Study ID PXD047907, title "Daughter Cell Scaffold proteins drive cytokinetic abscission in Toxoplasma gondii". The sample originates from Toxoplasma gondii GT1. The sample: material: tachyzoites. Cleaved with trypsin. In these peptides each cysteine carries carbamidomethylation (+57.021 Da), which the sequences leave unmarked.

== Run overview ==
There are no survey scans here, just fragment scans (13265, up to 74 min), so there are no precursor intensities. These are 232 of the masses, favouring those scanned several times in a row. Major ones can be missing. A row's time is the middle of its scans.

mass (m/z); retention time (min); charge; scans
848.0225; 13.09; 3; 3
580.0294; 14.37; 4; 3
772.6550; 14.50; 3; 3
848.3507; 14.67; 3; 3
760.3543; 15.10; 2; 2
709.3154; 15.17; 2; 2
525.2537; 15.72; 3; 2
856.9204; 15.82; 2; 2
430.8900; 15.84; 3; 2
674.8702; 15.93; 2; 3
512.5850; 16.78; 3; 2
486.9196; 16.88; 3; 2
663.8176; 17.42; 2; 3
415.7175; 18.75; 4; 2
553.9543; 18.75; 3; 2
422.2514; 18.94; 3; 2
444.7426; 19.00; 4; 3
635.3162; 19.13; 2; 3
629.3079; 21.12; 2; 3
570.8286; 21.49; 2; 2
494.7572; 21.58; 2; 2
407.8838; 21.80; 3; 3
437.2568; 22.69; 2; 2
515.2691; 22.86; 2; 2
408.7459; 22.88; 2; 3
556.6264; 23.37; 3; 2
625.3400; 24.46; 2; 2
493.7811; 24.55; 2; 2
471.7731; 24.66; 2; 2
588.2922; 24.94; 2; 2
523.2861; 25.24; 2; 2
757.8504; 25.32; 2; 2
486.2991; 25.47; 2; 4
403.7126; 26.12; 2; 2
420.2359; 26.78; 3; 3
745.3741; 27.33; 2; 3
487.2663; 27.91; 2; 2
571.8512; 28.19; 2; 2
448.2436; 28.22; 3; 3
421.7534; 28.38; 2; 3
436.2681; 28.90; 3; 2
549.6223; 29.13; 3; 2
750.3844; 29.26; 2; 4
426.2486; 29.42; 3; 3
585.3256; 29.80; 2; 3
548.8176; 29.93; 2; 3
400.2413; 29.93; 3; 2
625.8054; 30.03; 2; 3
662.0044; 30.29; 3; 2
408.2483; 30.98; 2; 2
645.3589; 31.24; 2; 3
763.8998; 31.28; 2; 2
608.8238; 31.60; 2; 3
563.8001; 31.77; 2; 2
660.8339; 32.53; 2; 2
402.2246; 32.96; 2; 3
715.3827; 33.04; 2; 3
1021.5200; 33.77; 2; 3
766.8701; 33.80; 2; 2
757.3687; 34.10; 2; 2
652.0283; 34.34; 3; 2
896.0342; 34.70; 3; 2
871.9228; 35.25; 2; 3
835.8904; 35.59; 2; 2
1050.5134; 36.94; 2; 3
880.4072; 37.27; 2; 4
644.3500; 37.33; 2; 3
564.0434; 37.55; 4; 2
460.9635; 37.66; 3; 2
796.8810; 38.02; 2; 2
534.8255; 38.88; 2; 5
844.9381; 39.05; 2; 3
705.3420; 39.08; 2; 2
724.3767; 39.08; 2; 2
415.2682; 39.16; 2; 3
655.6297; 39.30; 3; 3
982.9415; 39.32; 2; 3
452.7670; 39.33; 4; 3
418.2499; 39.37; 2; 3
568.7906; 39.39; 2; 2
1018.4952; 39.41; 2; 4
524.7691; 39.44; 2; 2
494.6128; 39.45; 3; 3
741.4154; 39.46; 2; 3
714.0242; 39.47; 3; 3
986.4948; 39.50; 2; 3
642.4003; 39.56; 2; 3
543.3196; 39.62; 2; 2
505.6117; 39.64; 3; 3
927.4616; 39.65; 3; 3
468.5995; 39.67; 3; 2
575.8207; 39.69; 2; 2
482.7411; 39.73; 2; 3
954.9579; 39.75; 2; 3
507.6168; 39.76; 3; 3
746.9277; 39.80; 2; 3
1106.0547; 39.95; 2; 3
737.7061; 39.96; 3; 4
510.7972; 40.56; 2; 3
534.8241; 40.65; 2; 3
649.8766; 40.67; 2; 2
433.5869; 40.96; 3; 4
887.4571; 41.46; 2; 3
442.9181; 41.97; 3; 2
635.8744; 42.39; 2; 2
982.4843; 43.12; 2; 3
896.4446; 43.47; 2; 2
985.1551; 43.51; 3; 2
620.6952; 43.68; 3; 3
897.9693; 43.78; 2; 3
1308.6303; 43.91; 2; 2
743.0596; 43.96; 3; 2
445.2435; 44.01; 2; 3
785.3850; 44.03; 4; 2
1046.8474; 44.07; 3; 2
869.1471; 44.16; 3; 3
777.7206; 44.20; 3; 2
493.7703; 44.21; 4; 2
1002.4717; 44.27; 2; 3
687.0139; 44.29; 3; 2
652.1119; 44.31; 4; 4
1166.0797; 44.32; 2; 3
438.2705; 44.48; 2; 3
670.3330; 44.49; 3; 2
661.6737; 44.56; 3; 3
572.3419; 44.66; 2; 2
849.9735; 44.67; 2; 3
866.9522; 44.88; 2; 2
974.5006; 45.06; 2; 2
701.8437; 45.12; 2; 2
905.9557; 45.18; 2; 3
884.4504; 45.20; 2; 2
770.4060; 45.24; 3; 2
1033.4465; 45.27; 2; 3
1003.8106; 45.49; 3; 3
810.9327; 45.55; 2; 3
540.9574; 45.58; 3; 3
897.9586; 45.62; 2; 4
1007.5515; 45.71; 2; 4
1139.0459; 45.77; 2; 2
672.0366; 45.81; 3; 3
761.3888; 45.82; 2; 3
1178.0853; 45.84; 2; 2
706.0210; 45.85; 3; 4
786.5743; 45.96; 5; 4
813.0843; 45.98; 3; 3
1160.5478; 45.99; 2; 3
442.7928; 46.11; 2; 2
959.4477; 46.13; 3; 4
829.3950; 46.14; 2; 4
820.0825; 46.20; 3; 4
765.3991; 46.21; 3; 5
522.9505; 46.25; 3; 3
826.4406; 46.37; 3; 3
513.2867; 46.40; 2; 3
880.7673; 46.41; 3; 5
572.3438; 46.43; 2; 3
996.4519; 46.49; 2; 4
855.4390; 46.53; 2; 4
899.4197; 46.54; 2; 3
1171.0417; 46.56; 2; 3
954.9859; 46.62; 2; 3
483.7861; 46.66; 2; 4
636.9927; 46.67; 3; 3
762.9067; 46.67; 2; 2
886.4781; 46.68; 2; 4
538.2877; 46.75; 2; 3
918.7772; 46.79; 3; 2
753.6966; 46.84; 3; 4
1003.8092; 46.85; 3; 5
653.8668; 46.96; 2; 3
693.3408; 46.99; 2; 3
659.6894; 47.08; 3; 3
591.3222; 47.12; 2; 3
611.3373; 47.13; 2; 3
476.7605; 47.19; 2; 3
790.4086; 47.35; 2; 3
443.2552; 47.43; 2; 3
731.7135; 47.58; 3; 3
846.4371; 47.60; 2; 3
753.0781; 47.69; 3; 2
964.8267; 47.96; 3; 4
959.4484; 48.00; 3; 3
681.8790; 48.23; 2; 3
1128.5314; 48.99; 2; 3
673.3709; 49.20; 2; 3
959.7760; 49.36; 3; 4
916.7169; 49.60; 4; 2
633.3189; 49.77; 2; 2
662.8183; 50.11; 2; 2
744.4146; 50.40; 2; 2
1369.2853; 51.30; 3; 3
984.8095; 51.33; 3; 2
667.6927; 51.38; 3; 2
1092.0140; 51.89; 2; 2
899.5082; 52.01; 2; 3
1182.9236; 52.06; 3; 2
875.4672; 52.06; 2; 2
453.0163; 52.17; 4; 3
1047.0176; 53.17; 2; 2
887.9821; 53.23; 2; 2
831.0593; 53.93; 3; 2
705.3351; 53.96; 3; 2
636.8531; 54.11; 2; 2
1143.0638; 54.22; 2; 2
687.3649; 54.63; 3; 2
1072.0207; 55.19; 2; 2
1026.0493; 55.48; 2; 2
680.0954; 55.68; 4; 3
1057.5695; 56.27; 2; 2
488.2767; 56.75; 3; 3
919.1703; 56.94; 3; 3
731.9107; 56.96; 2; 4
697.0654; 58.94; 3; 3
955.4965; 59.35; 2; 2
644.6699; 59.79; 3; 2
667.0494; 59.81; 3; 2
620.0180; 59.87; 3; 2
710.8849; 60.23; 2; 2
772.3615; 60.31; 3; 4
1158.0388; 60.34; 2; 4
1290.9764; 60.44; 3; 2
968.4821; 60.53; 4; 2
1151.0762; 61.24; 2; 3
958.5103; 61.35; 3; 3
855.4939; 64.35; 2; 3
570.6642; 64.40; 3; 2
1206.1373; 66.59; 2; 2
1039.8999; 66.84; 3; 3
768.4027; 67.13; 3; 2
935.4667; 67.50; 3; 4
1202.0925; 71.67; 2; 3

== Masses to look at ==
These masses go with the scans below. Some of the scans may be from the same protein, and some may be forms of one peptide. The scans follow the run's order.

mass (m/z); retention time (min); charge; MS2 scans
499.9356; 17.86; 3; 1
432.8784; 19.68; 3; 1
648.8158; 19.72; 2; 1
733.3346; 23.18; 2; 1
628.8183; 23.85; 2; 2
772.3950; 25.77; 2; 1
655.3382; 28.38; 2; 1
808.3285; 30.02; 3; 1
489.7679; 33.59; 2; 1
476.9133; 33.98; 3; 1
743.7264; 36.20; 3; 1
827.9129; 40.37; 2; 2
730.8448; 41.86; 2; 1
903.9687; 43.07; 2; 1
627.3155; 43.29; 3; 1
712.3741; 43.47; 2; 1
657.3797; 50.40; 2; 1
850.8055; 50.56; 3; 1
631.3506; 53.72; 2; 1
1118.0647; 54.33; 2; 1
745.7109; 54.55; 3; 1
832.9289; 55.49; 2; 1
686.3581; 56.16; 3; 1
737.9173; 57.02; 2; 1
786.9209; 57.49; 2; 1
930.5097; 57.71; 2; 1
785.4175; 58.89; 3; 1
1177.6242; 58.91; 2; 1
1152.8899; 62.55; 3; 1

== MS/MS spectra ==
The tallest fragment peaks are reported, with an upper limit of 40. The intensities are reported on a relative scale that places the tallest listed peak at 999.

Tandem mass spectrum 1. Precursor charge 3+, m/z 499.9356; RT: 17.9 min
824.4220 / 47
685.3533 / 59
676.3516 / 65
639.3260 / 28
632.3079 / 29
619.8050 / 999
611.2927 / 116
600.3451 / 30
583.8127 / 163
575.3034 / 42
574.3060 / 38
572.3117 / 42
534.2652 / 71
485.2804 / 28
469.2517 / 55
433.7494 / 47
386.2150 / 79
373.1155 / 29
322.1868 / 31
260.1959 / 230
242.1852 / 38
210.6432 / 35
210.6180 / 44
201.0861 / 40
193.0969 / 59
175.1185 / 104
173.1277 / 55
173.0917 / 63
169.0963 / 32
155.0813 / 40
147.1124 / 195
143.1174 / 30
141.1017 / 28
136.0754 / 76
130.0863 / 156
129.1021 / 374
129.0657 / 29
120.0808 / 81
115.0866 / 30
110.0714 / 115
Candidates: {"RGPTGLQRPCDLK": "90%"}
Explained peaks: y1-H2O 129.1021 | y1-NH3 130.0863 | y1 147.1124 | int(GP) 155.0813 | y2-H2O 242.1852 | y2 260.1959 | int(PCD) 373.1155 | b8^2 433.7494 | b5 469.2517 | b11-NH3^2 611.2927 | b11^2 619.8050 | y5 632.3079 | b12^2 676.3516

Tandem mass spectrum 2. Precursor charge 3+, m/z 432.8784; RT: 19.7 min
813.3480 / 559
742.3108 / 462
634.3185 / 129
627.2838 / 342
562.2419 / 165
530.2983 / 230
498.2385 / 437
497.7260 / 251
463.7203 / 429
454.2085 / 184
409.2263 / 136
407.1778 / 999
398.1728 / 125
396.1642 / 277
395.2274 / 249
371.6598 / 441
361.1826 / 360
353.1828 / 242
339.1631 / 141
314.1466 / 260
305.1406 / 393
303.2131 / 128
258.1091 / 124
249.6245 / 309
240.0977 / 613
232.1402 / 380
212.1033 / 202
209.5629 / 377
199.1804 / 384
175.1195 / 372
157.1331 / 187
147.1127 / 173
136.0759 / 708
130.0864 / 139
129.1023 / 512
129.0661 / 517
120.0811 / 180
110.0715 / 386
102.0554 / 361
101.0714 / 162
Candidates: {"EQLLADEHEGR": "99%"}
Explained peaks: imm. Q 101.0714 | a1 102.0554 | imm. H 110.0715 | y1 175.1195 | y2 232.1402 | b2-H2O 240.0977 | y4^2 249.6245 | b2 258.1091 | y5-H2O^2 305.1406 | y5^2 314.1466 | b3-H2O 353.1828 | y3 361.1826 | y6^2 371.6598 | y7-H2O^2 398.1728 | y7^2 407.1778 | y8^2 463.7203 | y4 498.2385 | y5 627.2838 | y6 742.3108 | y7 813.3480

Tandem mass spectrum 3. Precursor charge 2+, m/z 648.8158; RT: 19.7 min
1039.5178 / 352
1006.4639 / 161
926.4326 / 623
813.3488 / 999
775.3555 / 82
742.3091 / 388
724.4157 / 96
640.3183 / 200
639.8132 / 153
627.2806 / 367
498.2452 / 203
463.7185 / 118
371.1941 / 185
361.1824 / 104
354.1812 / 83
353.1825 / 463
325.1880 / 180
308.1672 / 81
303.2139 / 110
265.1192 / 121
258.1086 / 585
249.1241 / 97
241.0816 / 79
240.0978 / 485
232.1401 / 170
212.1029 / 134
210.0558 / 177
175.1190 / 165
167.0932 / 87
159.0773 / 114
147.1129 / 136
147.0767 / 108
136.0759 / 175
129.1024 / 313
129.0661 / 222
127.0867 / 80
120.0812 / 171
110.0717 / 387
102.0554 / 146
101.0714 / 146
The same neutral mass as scan 2, at another charge and at about the same time. Recurring here: scan 2's y1, y2, y3, y4, y5, y6, y7 and y8^2.
Candidates: {"EQLLADEHEGR": "99%"}
Explained peaks: imm. Q 101.0714 | a1 102.0554 | imm. H 110.0717 | y1 175.1190 | y2 232.1401 | b2-H2O 240.0978 | b2-NH3 241.0816 | b2 258.1086 | b3-H2O 353.1825 | y3 361.1824 | b3 371.1941 | y8^2 463.7185 | y4 498.2452 | y5 627.2806 | precursor-H2O^2 639.8132 | precursor-H2O^2+i 640.3183 | y6 742.3091 | y7 813.3488 | y8 926.4326 | y9 1039.5178

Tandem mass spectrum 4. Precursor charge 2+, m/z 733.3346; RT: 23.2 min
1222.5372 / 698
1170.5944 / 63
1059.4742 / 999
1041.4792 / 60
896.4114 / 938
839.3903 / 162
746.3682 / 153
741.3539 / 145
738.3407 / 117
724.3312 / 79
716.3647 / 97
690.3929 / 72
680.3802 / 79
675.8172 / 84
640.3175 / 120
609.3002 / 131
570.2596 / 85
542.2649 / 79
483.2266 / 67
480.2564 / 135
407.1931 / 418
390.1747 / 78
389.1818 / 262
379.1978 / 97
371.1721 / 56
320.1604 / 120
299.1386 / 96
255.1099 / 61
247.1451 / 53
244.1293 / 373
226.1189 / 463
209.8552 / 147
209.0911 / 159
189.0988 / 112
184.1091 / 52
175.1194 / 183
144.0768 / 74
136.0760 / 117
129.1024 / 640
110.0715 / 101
Candidates: {"DKYYGTEEAAYR": "99%"}
Explained peaks: imm. Y 136.0760 | y1 175.1194 | b2-H2O 226.1189 | b2 244.1293 | a3 379.1978 | b3-H2O 389.1818 | b3 407.1931 | y4 480.2564 | a4 542.2649 | b4 570.2596 | y5 609.3002 | y11^2 675.8172 | precursor-H2O^2 724.3312 | y6 738.3407 | y7 839.3903 | y8 896.4114 | y9 1059.4742 | y10 1222.5372

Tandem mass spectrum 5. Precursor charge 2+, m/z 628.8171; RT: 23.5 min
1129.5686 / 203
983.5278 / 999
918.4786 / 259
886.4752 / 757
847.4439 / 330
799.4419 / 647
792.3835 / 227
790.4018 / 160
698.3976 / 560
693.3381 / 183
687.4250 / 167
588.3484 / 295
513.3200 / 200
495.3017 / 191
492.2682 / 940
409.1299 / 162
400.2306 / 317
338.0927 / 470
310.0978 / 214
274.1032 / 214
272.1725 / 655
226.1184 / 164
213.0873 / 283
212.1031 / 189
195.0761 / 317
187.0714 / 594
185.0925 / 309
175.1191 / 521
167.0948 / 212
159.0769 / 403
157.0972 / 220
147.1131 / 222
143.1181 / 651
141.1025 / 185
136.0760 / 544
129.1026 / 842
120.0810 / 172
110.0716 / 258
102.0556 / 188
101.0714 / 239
Candidates: {"DASPSTANLQPR": "99%"}
Explained peaks: imm. Q 101.0714 | int(SP-CO) 157.0972 | a2 159.0769 | y1 175.1191 | int(SP) 185.0925 | b2 187.0714 | int(QP) 226.1184 | y2 272.1725 | b3 274.1032 | y3 400.2306 | y9^2 492.2682 | y4-H2O 495.3017 | y4 513.3200 | y6 698.3976 | y7 799.4419 | y8 886.4752 | y9 983.5278

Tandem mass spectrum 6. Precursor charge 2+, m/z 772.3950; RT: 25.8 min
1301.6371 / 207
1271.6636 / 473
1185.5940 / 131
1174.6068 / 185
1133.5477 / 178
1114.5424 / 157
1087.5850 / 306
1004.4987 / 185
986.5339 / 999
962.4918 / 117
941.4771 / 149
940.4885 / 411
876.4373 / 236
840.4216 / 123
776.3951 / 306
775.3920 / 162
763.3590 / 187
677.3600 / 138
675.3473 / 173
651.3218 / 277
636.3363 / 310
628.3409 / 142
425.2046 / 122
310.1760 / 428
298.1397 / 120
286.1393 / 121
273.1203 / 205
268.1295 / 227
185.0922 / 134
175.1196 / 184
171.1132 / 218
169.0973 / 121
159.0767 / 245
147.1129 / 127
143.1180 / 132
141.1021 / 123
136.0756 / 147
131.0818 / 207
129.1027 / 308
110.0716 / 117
Candidates: {"SANPSTPITHIDYK": "99%"}
Explained peaks: imm. H 110.0716 | y1-H2O 129.1027 | a2 131.0818 | imm. Y 136.0756 | y1 147.1129 | b2 159.0767 | int(PS) 185.0922 | int(PST-H2O) 268.1295 | b3 273.1203 | int(PST) 286.1393 | y2 310.1760 | y3 425.2046 | y11^2 636.3363 | y5 675.3473 | int(PITHID) 677.3600 | y6 776.3951 | y8 986.5339 | y9 1087.5850 | y10 1174.6068 | y11 1271.6636

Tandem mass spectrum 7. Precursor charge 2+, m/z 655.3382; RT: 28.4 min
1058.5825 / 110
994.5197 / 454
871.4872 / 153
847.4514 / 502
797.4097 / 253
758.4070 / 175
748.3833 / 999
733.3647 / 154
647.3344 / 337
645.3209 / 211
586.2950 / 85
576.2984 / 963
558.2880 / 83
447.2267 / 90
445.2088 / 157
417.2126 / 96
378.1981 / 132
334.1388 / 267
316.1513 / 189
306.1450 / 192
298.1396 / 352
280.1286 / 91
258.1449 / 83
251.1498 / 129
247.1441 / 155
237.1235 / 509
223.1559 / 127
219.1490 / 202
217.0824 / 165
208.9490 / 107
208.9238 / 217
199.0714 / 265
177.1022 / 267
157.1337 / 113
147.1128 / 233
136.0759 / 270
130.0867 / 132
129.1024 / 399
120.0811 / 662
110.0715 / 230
Candidates: {"ESVFVTAPTSSGK": "99%"}
Explained peaks: imm. F 120.0811 | y1-H2O 129.1024 | y1-NH3 130.0867 | y1 147.1128 | b2-H2O 199.0714 | b2 217.0824 | int(VF-CO) 219.1490 | int(VF) 247.1441 | b3-H2O 298.1396 | b3 316.1513 | y4 378.1981 | b4-H2O 445.2088 | y6-H2O 558.2880 | y6 576.2984 | b6-H2O 645.3209 | y7 647.3344 | y8 748.3833 | y9 847.4514 | y10 994.5197

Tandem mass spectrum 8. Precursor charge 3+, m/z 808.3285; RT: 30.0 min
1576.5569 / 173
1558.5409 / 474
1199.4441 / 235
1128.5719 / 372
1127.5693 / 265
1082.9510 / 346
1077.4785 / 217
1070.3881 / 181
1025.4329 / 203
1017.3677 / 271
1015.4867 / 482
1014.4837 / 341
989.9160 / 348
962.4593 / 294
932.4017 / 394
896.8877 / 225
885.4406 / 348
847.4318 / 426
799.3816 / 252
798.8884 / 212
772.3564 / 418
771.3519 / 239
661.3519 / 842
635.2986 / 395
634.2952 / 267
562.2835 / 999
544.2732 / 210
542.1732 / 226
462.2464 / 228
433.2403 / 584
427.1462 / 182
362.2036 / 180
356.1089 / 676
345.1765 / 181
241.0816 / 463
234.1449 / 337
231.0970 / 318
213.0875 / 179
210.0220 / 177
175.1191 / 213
Candidates: {"EEDADAGRDEEEDDWVEAQSK": "99%"}
Explained peaks: a2 231.0970 | y2 234.1449 | b2-H2O 241.0816 | y3-NH3 345.1765 | b3-H2O 356.1089 | y3 362.2036 | b4-H2O 427.1462 | y4 433.2403 | b5-H2O 542.1732 | y5-H2O 544.2732 | y5 562.2835 | y6 661.3519 | y7 847.4318 | y15^2 896.8877 | y16^2 932.4017 | y8 962.4593 | y17^2 989.9160 | y18^2 1025.4329 | y9 1077.4785 | y19^2 1082.9510 | b11-H2O 1199.4441 | b14-H2O 1558.5409 | b14 1576.5569

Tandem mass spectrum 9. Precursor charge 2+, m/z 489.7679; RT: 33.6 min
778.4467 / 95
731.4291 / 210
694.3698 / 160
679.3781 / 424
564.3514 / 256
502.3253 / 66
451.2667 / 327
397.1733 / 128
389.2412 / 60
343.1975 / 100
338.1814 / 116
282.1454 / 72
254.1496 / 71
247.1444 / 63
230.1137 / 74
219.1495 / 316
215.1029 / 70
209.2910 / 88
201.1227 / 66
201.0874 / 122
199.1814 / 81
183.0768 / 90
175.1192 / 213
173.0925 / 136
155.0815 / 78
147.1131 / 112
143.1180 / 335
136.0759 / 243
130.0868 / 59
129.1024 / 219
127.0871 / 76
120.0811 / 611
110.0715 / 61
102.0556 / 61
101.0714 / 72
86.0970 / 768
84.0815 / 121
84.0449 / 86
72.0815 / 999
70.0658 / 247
Candidates: {"EAVDILYR": "99%"}
Explained peaks: imm. V 72.0815 | imm. E-H2O 84.0449 | imm. L/I 86.0970 | a1 102.0556 | imm. Y 136.0759 | a2 173.0925 | y1 175.1192 | b2-H2O 183.0768 | b2 201.0874 | int(VD) 215.1029 | b3-H2O 282.1454 | y2 338.1814 | b4-H2O 397.1733 | y3 451.2667 | y4 564.3514 | y5 679.3781 | y6 778.4467

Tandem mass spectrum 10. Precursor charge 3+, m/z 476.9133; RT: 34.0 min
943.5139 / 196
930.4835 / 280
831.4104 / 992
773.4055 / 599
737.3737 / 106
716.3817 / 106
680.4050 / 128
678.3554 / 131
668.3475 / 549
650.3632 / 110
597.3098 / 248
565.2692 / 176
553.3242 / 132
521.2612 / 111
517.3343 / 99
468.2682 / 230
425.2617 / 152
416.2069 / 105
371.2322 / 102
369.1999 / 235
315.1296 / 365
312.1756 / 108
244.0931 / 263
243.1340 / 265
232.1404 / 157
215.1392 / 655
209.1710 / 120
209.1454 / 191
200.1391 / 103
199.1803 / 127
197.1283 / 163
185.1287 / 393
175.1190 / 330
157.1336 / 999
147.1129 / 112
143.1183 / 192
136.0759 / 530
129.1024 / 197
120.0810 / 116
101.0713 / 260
Candidates: {"ALADQVYAEVHGR": "99%"}
Explained peaks: imm. Q 101.0713 | imm. Y 136.0759 | a2 157.1336 | y1 175.1190 | b2 185.1287 | y2 232.1404 | int(DQ) 244.0931 | int(ADQ) 315.1296 | y3 369.1999 | y7^2 416.2069 | y4 468.2682 | y9-NH3^2 521.2612 | y5 597.3098 | y6 668.3475 | y7 831.4104 | y8 930.4835
Likely co-fragmented peptide: LEELGIGYQLHR, charge 3, m/z 476.59; its peaks: b2 243.1340 | y2 312.1756 | y3 425.2617 | y4 553.3242 | y5 716.3817 | y6 773.4055 | y8 943.5139

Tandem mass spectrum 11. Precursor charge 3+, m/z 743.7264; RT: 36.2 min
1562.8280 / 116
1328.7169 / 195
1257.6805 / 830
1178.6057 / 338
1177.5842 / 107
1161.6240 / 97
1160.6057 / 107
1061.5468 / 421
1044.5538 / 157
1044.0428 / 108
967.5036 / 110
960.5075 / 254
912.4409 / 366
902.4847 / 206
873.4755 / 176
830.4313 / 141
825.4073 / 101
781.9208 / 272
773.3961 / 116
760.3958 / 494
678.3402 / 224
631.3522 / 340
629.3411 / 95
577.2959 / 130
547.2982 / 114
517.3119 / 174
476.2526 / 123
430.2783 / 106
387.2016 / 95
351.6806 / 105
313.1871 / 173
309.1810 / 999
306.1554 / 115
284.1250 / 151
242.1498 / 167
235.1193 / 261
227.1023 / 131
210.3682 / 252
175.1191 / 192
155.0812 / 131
Candidates: {"AAGPEGALPHAPVTSLENSAALR": "99%"}
Explained peaks: int(GP) 155.0812 | y1 175.1191 | int(PE) 227.1023 | int(PH) 235.1193 | int(GAL) 242.1498 | int(GPE) 284.1250 | int(PHA) 306.1554 | y4 430.2783 | y5 517.3119 | y12^2 629.3411 | y6 631.3522 | y7 760.3958 | y15-NH3^2 773.3961 | y15^2 781.9208 | y8 873.4755 | y18^2 902.4847 | y9 960.5075 | y21^2 1044.0428 | y21^2+i 1044.5538 | y10 1061.5468 | y11 1160.6057 | y12 1257.6805 | y13 1328.7169 | y15 1562.8280

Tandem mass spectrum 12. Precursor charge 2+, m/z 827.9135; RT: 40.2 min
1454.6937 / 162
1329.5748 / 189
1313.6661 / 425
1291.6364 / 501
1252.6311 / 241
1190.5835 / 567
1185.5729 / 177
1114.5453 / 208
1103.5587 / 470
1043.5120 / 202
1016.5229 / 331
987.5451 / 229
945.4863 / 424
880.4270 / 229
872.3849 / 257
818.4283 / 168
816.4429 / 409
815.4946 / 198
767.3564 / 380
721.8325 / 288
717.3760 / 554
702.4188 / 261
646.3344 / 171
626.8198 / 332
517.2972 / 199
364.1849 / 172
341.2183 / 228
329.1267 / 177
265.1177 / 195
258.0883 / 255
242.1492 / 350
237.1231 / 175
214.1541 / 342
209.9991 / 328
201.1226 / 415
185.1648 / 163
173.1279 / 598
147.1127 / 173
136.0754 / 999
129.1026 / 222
Candidates: {"SLYTSSAEVAEELQK": "99%"}
Explained peaks: y1-H2O 129.1026 | imm. Y 136.0754 | y1 147.1127 | a2 173.1279 | b2 201.1226 | int(YT-CO) 237.1231 | int(YT) 265.1177 | b3 364.1849 | y4 517.2972 | y5 646.3344 | y6 717.3760 | y7 816.4429 | y8 945.4863 | y9 1016.5229 | y10 1103.5587 | y11 1190.5835 | y12 1291.6364 | y13 1454.6937
Likely co-fragmented peptide: QLVGGPDGDLGSNALLK, charge 2, m/z 827.44; its peaks: b2 242.1492 | b3 341.2183 | y8 815.4946 | y10 987.5451 | y14 1313.6661

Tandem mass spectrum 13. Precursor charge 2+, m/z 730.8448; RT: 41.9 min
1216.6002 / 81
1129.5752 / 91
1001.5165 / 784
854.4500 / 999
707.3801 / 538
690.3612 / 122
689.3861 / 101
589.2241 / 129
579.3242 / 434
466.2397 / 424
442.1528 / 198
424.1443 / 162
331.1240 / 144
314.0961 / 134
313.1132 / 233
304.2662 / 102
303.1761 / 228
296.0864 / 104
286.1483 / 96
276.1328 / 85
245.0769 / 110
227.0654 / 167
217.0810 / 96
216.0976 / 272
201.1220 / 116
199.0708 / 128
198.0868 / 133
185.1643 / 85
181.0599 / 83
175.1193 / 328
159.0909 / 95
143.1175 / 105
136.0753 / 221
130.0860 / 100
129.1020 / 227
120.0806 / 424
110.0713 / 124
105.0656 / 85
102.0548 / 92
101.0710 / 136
Candidates: {"EDSQFFQLYQR": "99%"}
Explained peaks: imm. Q 101.0710 | a1 102.0548 | imm. F 120.0806 | imm. Y 136.0753 | y1 175.1193 | int(SQ-H2O) 198.0868 | int(SQ) 216.0976 | a2 217.0810 | b2-H2O 227.0654 | b2 245.0769 | int(QF) 276.1328 | y2-NH3 286.1483 | y2 303.1761 | int(DSQ-H2O) 313.1132 | b3-H2O 314.0961 | int(DSQ) 331.1240 | b4-H2O 442.1528 | y3 466.2397 | y4 579.3242 | b5-H2O 589.2241 | y5-NH3 690.3612 | y5 707.3801 | y6 854.4500 | y7 1001.5165 | y8 1129.5752 | y9 1216.6002

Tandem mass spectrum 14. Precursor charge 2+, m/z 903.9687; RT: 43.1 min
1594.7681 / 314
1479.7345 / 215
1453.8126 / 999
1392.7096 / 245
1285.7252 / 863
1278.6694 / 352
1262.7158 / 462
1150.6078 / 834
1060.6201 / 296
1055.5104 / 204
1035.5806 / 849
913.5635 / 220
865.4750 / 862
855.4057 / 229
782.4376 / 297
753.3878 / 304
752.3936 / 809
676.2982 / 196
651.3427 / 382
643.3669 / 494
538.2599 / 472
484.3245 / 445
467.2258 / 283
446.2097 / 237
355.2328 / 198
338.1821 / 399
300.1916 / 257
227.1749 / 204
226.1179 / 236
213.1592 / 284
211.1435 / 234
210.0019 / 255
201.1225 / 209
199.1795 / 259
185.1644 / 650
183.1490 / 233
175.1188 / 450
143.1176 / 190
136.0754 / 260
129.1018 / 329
Candidates: {"LVDSNQDGLLTLAEYR": "99%"}
Explained peaks: imm. Y 136.0754 | y1 175.1188 | a2 185.1644 | int(LL-CO) 199.1795 | b2 213.1592 | int(LL) 227.1749 | a3 300.1916 | y2 338.1821 | y3 467.2258 | y4 538.2599 | y5 651.3427 | y6 752.3936 | y7 865.4750 | y9 1035.5806 | y10 1150.6078 | y11 1278.6694 | y12 1392.7096 | y13 1479.7345 | y14 1594.7681

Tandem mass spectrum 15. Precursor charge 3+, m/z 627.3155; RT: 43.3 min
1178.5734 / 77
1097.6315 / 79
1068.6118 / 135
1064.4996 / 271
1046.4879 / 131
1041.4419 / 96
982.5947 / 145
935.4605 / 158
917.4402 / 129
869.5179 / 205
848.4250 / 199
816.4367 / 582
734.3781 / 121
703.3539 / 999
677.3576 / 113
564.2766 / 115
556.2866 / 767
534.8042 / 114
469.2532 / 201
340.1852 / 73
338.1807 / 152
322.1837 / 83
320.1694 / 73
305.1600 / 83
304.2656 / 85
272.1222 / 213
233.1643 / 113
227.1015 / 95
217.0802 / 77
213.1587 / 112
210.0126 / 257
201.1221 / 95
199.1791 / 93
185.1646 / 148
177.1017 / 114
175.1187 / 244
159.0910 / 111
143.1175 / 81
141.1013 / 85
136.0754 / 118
Candidates: {"VTHPEIGNSELFSFFR": "99%"}
Explained peaks: y1 175.1187 | b2 201.1221 | int(SE) 217.0802 | int(PE) 227.1015 | y2-NH3 305.1600 | b3-H2O 320.1694 | y2 322.1837 | b3 338.1807 | int(PEI) 340.1852 | y3 469.2532 | y4 556.2866 | b5 564.2766 | b6 677.3576 | y5 703.3539 | b7 734.3781 | y6 816.4367 | b8 848.4250 | b9-H2O 917.4402 | b9 935.4605 | b10-H2O 1046.4879 | b10 1064.4996

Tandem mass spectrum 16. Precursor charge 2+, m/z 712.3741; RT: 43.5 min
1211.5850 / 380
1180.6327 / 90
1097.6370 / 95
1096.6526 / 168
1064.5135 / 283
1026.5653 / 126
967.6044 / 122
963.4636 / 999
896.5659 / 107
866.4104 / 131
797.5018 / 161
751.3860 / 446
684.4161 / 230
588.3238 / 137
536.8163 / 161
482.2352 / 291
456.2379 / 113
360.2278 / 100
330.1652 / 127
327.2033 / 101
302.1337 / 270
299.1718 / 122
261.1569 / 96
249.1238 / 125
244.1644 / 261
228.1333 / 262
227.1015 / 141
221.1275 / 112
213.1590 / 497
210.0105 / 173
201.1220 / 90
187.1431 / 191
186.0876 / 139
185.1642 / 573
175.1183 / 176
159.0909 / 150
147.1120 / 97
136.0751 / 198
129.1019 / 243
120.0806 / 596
Candidates: {"VLFTPDYWQVR": "99%"}
Explained peaks: imm. F 120.0806 | imm. Y 136.0751 | imm. W 159.0909 | y1 175.1183 | a2 185.1642 | b2 213.1590 | int(FT-CO) 221.1275 | int(QV) 228.1333 | int(FT) 249.1238 | int(LF) 261.1569 | b3 360.2278 | y7^2 482.2352 | y4 588.3238 | y5 751.3860 | y6 866.4104 | y7 963.4636 | y8 1064.5135 | y9 1211.5850

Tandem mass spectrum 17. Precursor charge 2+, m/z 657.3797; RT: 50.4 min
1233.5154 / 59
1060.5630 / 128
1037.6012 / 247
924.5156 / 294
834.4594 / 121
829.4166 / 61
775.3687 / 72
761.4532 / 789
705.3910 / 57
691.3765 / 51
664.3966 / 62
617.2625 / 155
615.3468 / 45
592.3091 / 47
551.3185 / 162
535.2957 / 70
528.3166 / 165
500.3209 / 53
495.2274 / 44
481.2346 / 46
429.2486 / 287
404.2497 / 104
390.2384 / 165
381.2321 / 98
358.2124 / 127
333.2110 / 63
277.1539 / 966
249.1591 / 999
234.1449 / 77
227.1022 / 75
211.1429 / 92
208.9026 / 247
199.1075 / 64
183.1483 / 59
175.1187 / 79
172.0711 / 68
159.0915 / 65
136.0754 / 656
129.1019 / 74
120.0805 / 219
Candidates: {"LYLYPLFAVSK": "99%"}
Explained peaks: imm. F 120.0805 | y1-H2O 129.1019 | imm. Y 136.0754 | int(PL-CO) 183.1483 | int(PL) 211.1429 | y2 234.1449 | a2 249.1591 | b2 277.1539 | y3 333.2110 | int(PLF) 358.2124 | y7^2 381.2321 | b3 390.2384 | y4 404.2497 | int(PLFA) 429.2486 | int(PLFAV) 528.3166 | b4-H2O 535.2957 | y5 551.3185 | int(PLFAVS) 615.3468 | y6 664.3966 | y7 761.4532 | y8 924.5156 | y9 1037.6012

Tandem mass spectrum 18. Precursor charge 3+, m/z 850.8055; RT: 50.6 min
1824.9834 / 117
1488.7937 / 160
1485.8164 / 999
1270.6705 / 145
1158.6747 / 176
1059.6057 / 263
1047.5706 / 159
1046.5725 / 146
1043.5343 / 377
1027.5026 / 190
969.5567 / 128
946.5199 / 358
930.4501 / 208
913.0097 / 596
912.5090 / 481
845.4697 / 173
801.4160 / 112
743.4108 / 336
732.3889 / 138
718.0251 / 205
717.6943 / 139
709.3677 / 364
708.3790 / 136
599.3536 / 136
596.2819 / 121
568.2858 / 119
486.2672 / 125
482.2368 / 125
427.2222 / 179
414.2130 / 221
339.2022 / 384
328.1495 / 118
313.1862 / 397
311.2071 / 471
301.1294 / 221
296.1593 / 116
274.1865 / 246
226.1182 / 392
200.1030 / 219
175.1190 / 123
Candidates: {"QALWNLPAGLPTEVITLQEEAKK as its M+1 isotope": "90%"}
Explained peaks: b2 200.1030 | int(PAG) 226.1182 | b3-NH3 296.1593 | int(WN) 301.1294 | b3 313.1862 | int(PTE) 328.1495 | int(LPAG) 339.2022 | int(LWN) 414.2130 | int(PTEV) 427.2222 | b4-NH3 482.2368 | b5-NH3 596.2819 | b6-H2O 708.3790 | b6-NH3 709.3677 | y6 732.3889 | y13^2 743.4108 | y7 845.4697 | y17^2 912.5090 | y17^2+i 913.0097 | y8 946.5199 | b10-H2O 1046.5725 | b10-NH3 1047.5706 | y9 1059.6057 | y10 1158.6747 | y13 1485.8164

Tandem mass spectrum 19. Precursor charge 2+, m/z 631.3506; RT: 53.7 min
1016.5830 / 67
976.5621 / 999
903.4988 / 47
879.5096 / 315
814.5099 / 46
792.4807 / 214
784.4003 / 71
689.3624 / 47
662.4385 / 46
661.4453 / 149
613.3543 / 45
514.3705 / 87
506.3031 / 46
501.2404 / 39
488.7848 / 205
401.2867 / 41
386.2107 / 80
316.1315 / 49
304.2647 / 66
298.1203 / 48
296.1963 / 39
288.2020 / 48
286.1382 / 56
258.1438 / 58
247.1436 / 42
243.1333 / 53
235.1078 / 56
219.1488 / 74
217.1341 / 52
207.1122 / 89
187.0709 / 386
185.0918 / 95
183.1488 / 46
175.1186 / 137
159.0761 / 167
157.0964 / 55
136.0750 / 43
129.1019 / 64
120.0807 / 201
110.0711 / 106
Candidates: {"DAVPSMFLLIR": "99%"}
Explained peaks: imm. F 120.0807 | int(PS-CO) 157.0964 | a2 159.0761 | y1 175.1186 | int(PS) 185.0918 | b2 187.0709 | a3 258.1438 | b3 286.1382 | y2 288.2020 | int(PSM-H2O) 298.1203 | int(PSM) 316.1315 | y3 401.2867 | y8^2 488.7848 | y4 514.3705 | int(PSMFLL) 689.3624 | y6 792.4807 | y7 879.5096 | y8 976.5621

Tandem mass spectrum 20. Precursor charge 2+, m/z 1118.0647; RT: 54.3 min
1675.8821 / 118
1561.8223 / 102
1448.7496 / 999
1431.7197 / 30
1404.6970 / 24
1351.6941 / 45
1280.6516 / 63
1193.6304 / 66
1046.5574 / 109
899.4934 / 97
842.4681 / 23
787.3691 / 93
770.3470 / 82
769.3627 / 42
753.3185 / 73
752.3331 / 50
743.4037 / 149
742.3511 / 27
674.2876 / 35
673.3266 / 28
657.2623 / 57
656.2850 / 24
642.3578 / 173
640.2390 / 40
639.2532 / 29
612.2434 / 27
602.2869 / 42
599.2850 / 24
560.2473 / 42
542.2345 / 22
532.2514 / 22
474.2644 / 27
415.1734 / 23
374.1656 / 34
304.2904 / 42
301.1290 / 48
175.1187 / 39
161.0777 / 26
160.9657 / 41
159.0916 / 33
Candidates: {"TSANWNLPASFFGVTPAGLER": "99%"}
Explained peaks: imm. W 159.0916 | y1 175.1187 | int(NW) 301.1290 | b4 374.1656 | int(NWN) 415.1734 | y4 474.2644 | a5 532.2514 | b5-H2O 542.2345 | b5 560.2473 | y6 642.3578 | b6-H2O 656.2850 | b6-NH3 657.2623 | b6 674.2876 | y7 743.4037 | b7-H2O 769.3627 | b7-NH3 770.3470 | b7 787.3691 | y8 842.4681 | y9 899.4934 | y10 1046.5574 | y11 1193.6304 | y12 1280.6516 | y13 1351.6941 | y14-NH3 1431.7197 | y14 1448.7496 | y15 1561.8223 | y16 1675.8821

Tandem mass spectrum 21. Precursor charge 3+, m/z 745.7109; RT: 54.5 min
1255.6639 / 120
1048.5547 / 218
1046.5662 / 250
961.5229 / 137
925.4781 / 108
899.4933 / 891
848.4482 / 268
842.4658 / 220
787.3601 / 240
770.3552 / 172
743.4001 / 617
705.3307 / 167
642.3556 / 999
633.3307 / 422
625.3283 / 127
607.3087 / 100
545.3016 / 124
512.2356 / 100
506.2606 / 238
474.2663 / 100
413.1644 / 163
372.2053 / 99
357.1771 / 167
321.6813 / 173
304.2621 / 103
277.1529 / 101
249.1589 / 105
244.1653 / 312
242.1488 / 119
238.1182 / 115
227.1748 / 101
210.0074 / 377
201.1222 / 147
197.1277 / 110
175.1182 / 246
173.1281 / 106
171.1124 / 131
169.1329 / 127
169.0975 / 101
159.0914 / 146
Same neutral mass as scan 20, in a different charge state and at about the same time. Shared peaks include scan 20's y1, y4, y6, y7, y8, y9 and y10.
Candidates: {"TSANWNLPASFFGVTPAGLER": "90%"}
Explained peaks: imm. W 159.0914 | int(PA) 169.0975 | int(GL) 171.1124 | int(VT-CO) 173.1281 | y1 175.1182 | int(VT) 201.1222 | int(AGL) 242.1488 | y6^2 321.6813 | y7^2 372.2053 | y4 474.2663 | y5 545.3016 | y6-NH3 625.3283 | y6 642.3556 | y7 743.4001 | y8 842.4658 | y9 899.4933 | y10 1046.5662

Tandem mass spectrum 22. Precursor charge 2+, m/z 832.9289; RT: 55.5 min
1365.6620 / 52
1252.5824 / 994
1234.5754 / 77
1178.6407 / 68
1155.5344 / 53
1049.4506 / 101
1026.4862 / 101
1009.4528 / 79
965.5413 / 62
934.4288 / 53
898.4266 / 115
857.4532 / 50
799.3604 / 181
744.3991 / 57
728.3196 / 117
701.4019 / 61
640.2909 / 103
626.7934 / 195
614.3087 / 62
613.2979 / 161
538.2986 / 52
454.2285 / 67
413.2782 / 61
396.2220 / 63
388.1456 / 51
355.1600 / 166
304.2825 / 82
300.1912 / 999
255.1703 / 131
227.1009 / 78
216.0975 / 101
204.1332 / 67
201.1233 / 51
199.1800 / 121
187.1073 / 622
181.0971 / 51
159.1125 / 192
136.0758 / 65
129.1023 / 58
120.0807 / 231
Candidates: {"SVLIPEQVADFFDGK": "99%"}
Explained peaks: imm. F 120.0807 | y1-H2O 129.1023 | a2 159.1125 | b2 187.1073 | y2 204.1332 | int(PE) 227.1009 | b3 300.1912 | int(PEQ) 355.1600 | b4 413.2782 | int(PEQV) 454.2285 | y5 613.2979 | y11^2 626.7934 | int(PEQVAD) 640.2909 | y6 728.3196 | y7 799.3604 | y8 898.4266 | y9-NH3 1009.4528 | y9 1026.4862 | y10 1155.5344 | y11-H2O 1234.5754 | y11 1252.5824 | y12 1365.6620

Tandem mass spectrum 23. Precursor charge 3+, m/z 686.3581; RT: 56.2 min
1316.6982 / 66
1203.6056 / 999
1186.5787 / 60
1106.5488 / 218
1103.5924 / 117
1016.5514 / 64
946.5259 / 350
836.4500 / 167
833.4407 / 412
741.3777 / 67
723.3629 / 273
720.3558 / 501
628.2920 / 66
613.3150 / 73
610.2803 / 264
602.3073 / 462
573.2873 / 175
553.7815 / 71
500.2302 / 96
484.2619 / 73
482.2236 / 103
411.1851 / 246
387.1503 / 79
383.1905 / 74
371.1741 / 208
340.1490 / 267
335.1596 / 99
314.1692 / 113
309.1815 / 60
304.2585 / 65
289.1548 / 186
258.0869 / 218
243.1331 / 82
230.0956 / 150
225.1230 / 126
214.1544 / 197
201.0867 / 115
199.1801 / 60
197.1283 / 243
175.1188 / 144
Candidates: {"QLDAAELLPCLIFNFHR": "99%"}
Explained peaks: y1 175.1188 | int(AE) 201.0867 | a2 214.1544 | b2-NH3 225.1230 | int(EL) 243.1331 | int(AEL) 314.1692 | b3-NH3 340.1490 | int(LPC) 371.1741 | int(DAAE) 387.1503 | b4-NH3 411.1851 | b5-NH3 482.2236 | int(LLPC) 484.2619 | y8^2 553.7815 | y4 573.2873 | y9^2 602.3073 | b6-H2O 610.2803 | b6 628.2920 | y5 720.3558 | b7-H2O 723.3629 | b7 741.3777 | y6 833.4407 | b8-H2O 836.4500 | y7 946.5259 | y8 1106.5488 | y9-NH3 1186.5787 | y9 1203.6056 | y10 1316.6982

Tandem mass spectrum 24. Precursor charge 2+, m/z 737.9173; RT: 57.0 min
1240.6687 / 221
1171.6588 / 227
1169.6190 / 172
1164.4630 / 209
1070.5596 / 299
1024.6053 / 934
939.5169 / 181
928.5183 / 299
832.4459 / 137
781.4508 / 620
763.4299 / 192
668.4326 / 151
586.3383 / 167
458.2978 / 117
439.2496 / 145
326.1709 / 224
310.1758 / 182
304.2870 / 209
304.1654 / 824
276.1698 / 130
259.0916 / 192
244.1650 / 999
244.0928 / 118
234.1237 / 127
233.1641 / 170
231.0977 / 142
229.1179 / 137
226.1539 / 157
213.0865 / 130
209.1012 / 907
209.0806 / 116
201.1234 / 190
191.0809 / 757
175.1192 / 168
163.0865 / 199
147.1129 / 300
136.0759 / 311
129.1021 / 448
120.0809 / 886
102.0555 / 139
Candidates: no confident match

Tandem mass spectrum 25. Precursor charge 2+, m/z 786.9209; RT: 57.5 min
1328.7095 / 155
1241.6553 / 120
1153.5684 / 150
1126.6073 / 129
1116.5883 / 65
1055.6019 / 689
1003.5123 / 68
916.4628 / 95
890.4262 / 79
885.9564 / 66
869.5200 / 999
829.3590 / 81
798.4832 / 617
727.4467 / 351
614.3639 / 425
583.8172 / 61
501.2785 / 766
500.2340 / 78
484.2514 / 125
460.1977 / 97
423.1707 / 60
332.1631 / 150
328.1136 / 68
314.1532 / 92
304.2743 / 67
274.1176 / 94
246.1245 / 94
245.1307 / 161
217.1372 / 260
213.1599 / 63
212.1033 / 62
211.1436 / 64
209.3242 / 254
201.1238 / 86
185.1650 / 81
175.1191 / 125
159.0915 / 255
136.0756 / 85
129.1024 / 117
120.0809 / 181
Candidates: {"MLSWWAALLPQTR": "99%"}
Explained peaks: imm. W 159.0915 | y1 175.1191 | int(LS) 201.1238 | int(LP) 211.1436 | a2 217.1372 | b2 245.1307 | int(SW-CO) 246.1245 | int(SW) 274.1176 | b3-H2O 314.1532 | b3 332.1631 | int(SWW) 460.1977 | y4-NH3 484.2514 | b4-H2O 500.2340 | y4 501.2785 | y5 614.3639 | y6 727.4467 | y7 798.4832 | y8 869.5200 | y9 1055.6019 | y11 1328.7095

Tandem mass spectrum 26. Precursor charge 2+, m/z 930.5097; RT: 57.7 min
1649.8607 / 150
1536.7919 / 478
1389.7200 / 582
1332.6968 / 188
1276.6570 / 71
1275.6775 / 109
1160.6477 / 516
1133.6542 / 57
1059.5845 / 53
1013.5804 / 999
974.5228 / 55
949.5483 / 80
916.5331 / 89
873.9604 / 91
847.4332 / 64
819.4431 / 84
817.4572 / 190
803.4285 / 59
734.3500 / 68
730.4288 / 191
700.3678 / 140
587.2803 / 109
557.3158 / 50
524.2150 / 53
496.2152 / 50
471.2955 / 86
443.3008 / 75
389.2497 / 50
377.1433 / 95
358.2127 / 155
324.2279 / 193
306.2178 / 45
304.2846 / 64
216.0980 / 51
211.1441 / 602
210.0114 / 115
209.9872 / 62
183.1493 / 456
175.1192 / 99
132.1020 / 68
Candidates: {"LPIFGGDFPVSPMLTLR": "99%"}
Explained peaks: y1 175.1192 | a2 183.1493 | b2 211.1441 | b3-H2O 306.2178 | b3 324.2279 | int(PIF) 358.2127 | int(FGGD) 377.1433 | y3 389.2497 | a4 443.3008 | b4 471.2955 | int(PIFGGD) 587.2803 | b7 700.3678 | y6 730.4288 | y7 817.4572 | a8 819.4431 | b8 847.4332 | y16^2 873.9604 | y8 916.5331 | y9 1013.5804 | y10 1160.6477 | y11 1275.6775 | y12 1332.6968 | y13 1389.7200 | y14 1536.7919 | y15 1649.8607

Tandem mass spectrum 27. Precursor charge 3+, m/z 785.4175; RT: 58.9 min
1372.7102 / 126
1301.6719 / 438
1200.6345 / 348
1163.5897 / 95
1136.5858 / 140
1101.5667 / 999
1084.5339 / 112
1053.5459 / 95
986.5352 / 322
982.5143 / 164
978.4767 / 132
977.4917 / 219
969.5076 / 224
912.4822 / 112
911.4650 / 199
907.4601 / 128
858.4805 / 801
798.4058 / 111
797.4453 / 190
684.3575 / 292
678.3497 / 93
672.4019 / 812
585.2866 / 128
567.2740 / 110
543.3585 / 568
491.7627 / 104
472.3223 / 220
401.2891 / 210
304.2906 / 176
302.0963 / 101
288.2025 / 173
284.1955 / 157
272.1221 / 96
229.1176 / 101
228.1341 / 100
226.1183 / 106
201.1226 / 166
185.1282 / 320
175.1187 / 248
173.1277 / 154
Candidates: {"LAVEGDVLNAATVDQWEAALLR": "99%"}
Explained peaks: int(TV-CO) 173.1277 | y1 175.1187 | b2 185.1282 | int(TV) 201.1226 | int(LN) 228.1341 | int(VE) 229.1176 | int(GDV) 272.1221 | b3 284.1955 | y2 288.2025 | int(EGD) 302.0963 | y3 401.2891 | y4 472.3223 | y5 543.3585 | b6-H2O 567.2740 | b6 585.2866 | y6 672.4019 | y12-NH3^2 678.3497 | b7 684.3575 | b8 797.4453 | y7 858.4805 | y8-NH3 969.5076 | b10 982.5143 | y8 986.5352 | b11 1053.5459 | y9-NH3 1084.5339 | y9 1101.5667 | b12-H2O 1136.5858 | y10 1200.6345 | y11 1301.6719 | y12 1372.7102

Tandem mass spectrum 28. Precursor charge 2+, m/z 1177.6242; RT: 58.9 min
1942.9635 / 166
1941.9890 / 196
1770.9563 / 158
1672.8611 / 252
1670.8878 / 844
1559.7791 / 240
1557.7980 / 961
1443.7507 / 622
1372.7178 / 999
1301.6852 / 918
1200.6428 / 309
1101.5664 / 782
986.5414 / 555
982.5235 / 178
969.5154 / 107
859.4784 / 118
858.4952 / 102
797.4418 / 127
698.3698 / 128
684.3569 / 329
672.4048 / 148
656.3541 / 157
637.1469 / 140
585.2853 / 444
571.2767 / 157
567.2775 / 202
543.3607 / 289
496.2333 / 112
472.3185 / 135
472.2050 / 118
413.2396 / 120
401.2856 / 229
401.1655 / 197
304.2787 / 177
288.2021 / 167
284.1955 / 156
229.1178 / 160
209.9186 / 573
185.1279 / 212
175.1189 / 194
The same neutral mass as scan 27, at another charge and at about the same time. Recurring here: that scan's y5, y6, y7, y8, y9, y10, y11 and y12.
Candidates: {"LAVEGDVLNAATVDQWEAALLR": "99%"}
Explained peaks: y1 175.1189 | b2 185.1279 | int(VE) 229.1178 | b3 284.1955 | y2 288.2021 | int(VEGD) 401.1655 | y3 401.2856 | b4 413.2396 | y4 472.3185 | y5 543.3607 | b6-H2O 567.2775 | b6 585.2853 | y6 672.4048 | b7 684.3569 | b8 797.4418 | y7 858.4952 | y8-NH3 969.5154 | b10 982.5235 | y8 986.5414 | y9 1101.5664 | y10 1200.6428 | y11 1301.6852 | y12 1372.7178 | y13 1443.7507 | y14 1557.7980 | y15 1670.8878 | y18 1941.9890

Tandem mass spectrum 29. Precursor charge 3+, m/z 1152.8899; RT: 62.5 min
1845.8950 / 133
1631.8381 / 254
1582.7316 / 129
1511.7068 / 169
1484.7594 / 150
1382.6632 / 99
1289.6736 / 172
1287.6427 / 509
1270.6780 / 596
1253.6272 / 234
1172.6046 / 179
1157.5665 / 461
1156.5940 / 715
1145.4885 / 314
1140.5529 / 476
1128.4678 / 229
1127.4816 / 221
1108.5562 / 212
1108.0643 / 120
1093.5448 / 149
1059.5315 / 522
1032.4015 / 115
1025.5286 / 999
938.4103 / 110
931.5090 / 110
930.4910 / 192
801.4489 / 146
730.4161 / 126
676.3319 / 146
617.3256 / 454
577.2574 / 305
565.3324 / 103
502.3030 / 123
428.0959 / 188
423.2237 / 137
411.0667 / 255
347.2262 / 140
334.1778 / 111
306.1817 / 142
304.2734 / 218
Candidates: {"NETGSLEDEGLPPPPIDIAEEIDPEFSFASLK": "90%"}
Explained peaks: y3 347.2262 | int(PPID) 423.2237 | int(PPPPI) 502.3030 | y5 565.3324 | int(PPPPID) 617.3256 | y9 1025.5286 | b10 1032.4015 | y19^2 1059.5315 | y20^2 1108.0643 | y20^2+i 1108.5562 | b11-H2O 1127.4816 | b11-NH3 1128.4678 | y10 1140.5529 | b11 1145.4885 | y21^2 1156.5940 | y11 1253.6272 | y12 1382.6632 | y27^2 1484.7594 | y13 1511.7068

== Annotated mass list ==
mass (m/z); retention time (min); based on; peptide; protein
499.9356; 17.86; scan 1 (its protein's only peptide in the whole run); RGPTGLQRPCDLK; DNA topoisomerase domain-containing protein (S7V4C1) (rests on one peptide)
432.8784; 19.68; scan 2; EQLLADEHEGR; DEAD/DEAH box helicase domain-containing protein (A0A125YTI5)
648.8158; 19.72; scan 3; EQLLADEHEGR; DEAD/DEAH box helicase domain-containing protein (A0A125YTI5)
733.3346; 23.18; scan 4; DKYYGTEEAAYR; DEAD/DEAH box helicase domain-containing protein (A0A125YTI5)
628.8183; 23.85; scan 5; DASPSTANLQPR; EF hand domain-containing protein (S7V2I3)
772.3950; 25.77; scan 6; SANPSTPITHIDYK; DEAD/DEAH box helicase domain-containing protein (A0A125YTI5)
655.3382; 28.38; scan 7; ESVFVTAPTSSGK; DEAD/DEAH box helicase domain-containing protein (A0A125YTI5)
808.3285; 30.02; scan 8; EEDADAGRDEEEDDWVEAQSK; Uncharacterized protein (A0A125YY67)
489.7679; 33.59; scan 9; EAVDILYR; DEAD/DEAH box helicase domain-containing protein (A0A125YTI5)
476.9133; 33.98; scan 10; ALADQVYAEVHGR; DEAD/DEAH box helicase domain-containing protein (A0A125YTI5)
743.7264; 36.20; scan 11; AAGPEGALPHAPVTSLENSAALR; DEAD/DEAH box helicase domain-containing protein (A0A125YTI5)
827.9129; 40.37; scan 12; SLYTSSAEVAEELQK; DEAD/DEAH box helicase domain-containing protein (A0A125YTI5)
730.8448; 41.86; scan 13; EDSQFFQLYQR; DEAD/DEAH box helicase domain-containing protein (A0A125YTI5)
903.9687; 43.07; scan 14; LVDSNQDGLLTLAEYR; EF hand domain-containing protein (S7V2I3)
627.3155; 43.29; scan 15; VTHPEIGNSELFSFFR; EF hand domain-containing protein (S7V2I3)
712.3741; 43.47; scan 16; VLFTPDYWQVR; DEAD/DEAH box helicase domain-containing protein (A0A125YTI5)
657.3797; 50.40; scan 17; LYLYPLFAVSK; DEAD/DEAH box helicase domain-containing protein (A0A125YTI5)
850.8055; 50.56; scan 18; QALWNLPAGLPTEVITLQEEAKK as its M+1 isotope; DEAD/DEAH box helicase domain-containing protein (A0A125YTI5)
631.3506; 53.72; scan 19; DAVPSMFLLIR; DEAD/DEAH box helicase domain-containing protein (A0A125YTI5)
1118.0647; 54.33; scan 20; TSANWNLPASFFGVTPAGLER; DEAD/DEAH box helicase domain-containing protein (A0A125YTI5)
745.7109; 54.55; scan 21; TSANWNLPASFFGVTPAGLER; DEAD/DEAH box helicase domain-containing protein (A0A125YTI5)
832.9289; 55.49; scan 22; SVLIPEQVADFFDGK; DEAD/DEAH box helicase domain-containing protein (A0A125YTI5)
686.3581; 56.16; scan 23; QLDAAELLPCLIFNFHR; DEAD/DEAH box helicase domain-containing protein (A0A125YTI5)
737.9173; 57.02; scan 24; unassigned; -
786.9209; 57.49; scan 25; MLSWWAALLPQTR; DEAD/DEAH box helicase domain-containing protein (A0A125YTI5)
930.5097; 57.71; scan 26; LPIFGGDFPVSPMLTLR; DEAD/DEAH box helicase domain-containing protein (A0A125YTI5)
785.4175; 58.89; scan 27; LAVEGDVLNAATVDQWEAALLR; DEAD/DEAH box helicase domain-containing protein (A0A125YTI5)
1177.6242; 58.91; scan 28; LAVEGDVLNAATVDQWEAALLR; DEAD/DEAH box helicase domain-containing protein (A0A125YTI5)
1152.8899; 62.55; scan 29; NETGSLEDEGLPPPPIDIAEEIDPEFSFASLK; DEAD/DEAH box helicase domain-containing protein (A0A125YTI5)

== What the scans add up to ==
- Scans 2, 3, 4, 6, 7, 9, 10, 11, 12, 13, 16, 17, 18, 19, 20, 21, 22, 23, 25, 26, 27, 28 and 29: 20 peptides of DEAD/DEAH box helicase domain-containing protein (TGGT1_294350, A0A125YTI5). These scans cover residues 194-204, 272-284, 364-374, 447-469, 720-749, 764-784, 854-876, 1348-1358, 1367-1379, 1415-1427, 1534-1547, 1744-1760, 1780-1791, 1832-1863, 1912-1919, 1993-2009, 2020-2052 and 2277-2287 of its 2434 residues.
- Scans 5, 14 and 15: 3 peptides of EF hand domain-containing protein (TGGT1_255660, S7V2I3). These scans cover residues 54-65 and 111-142 of its 149 residues.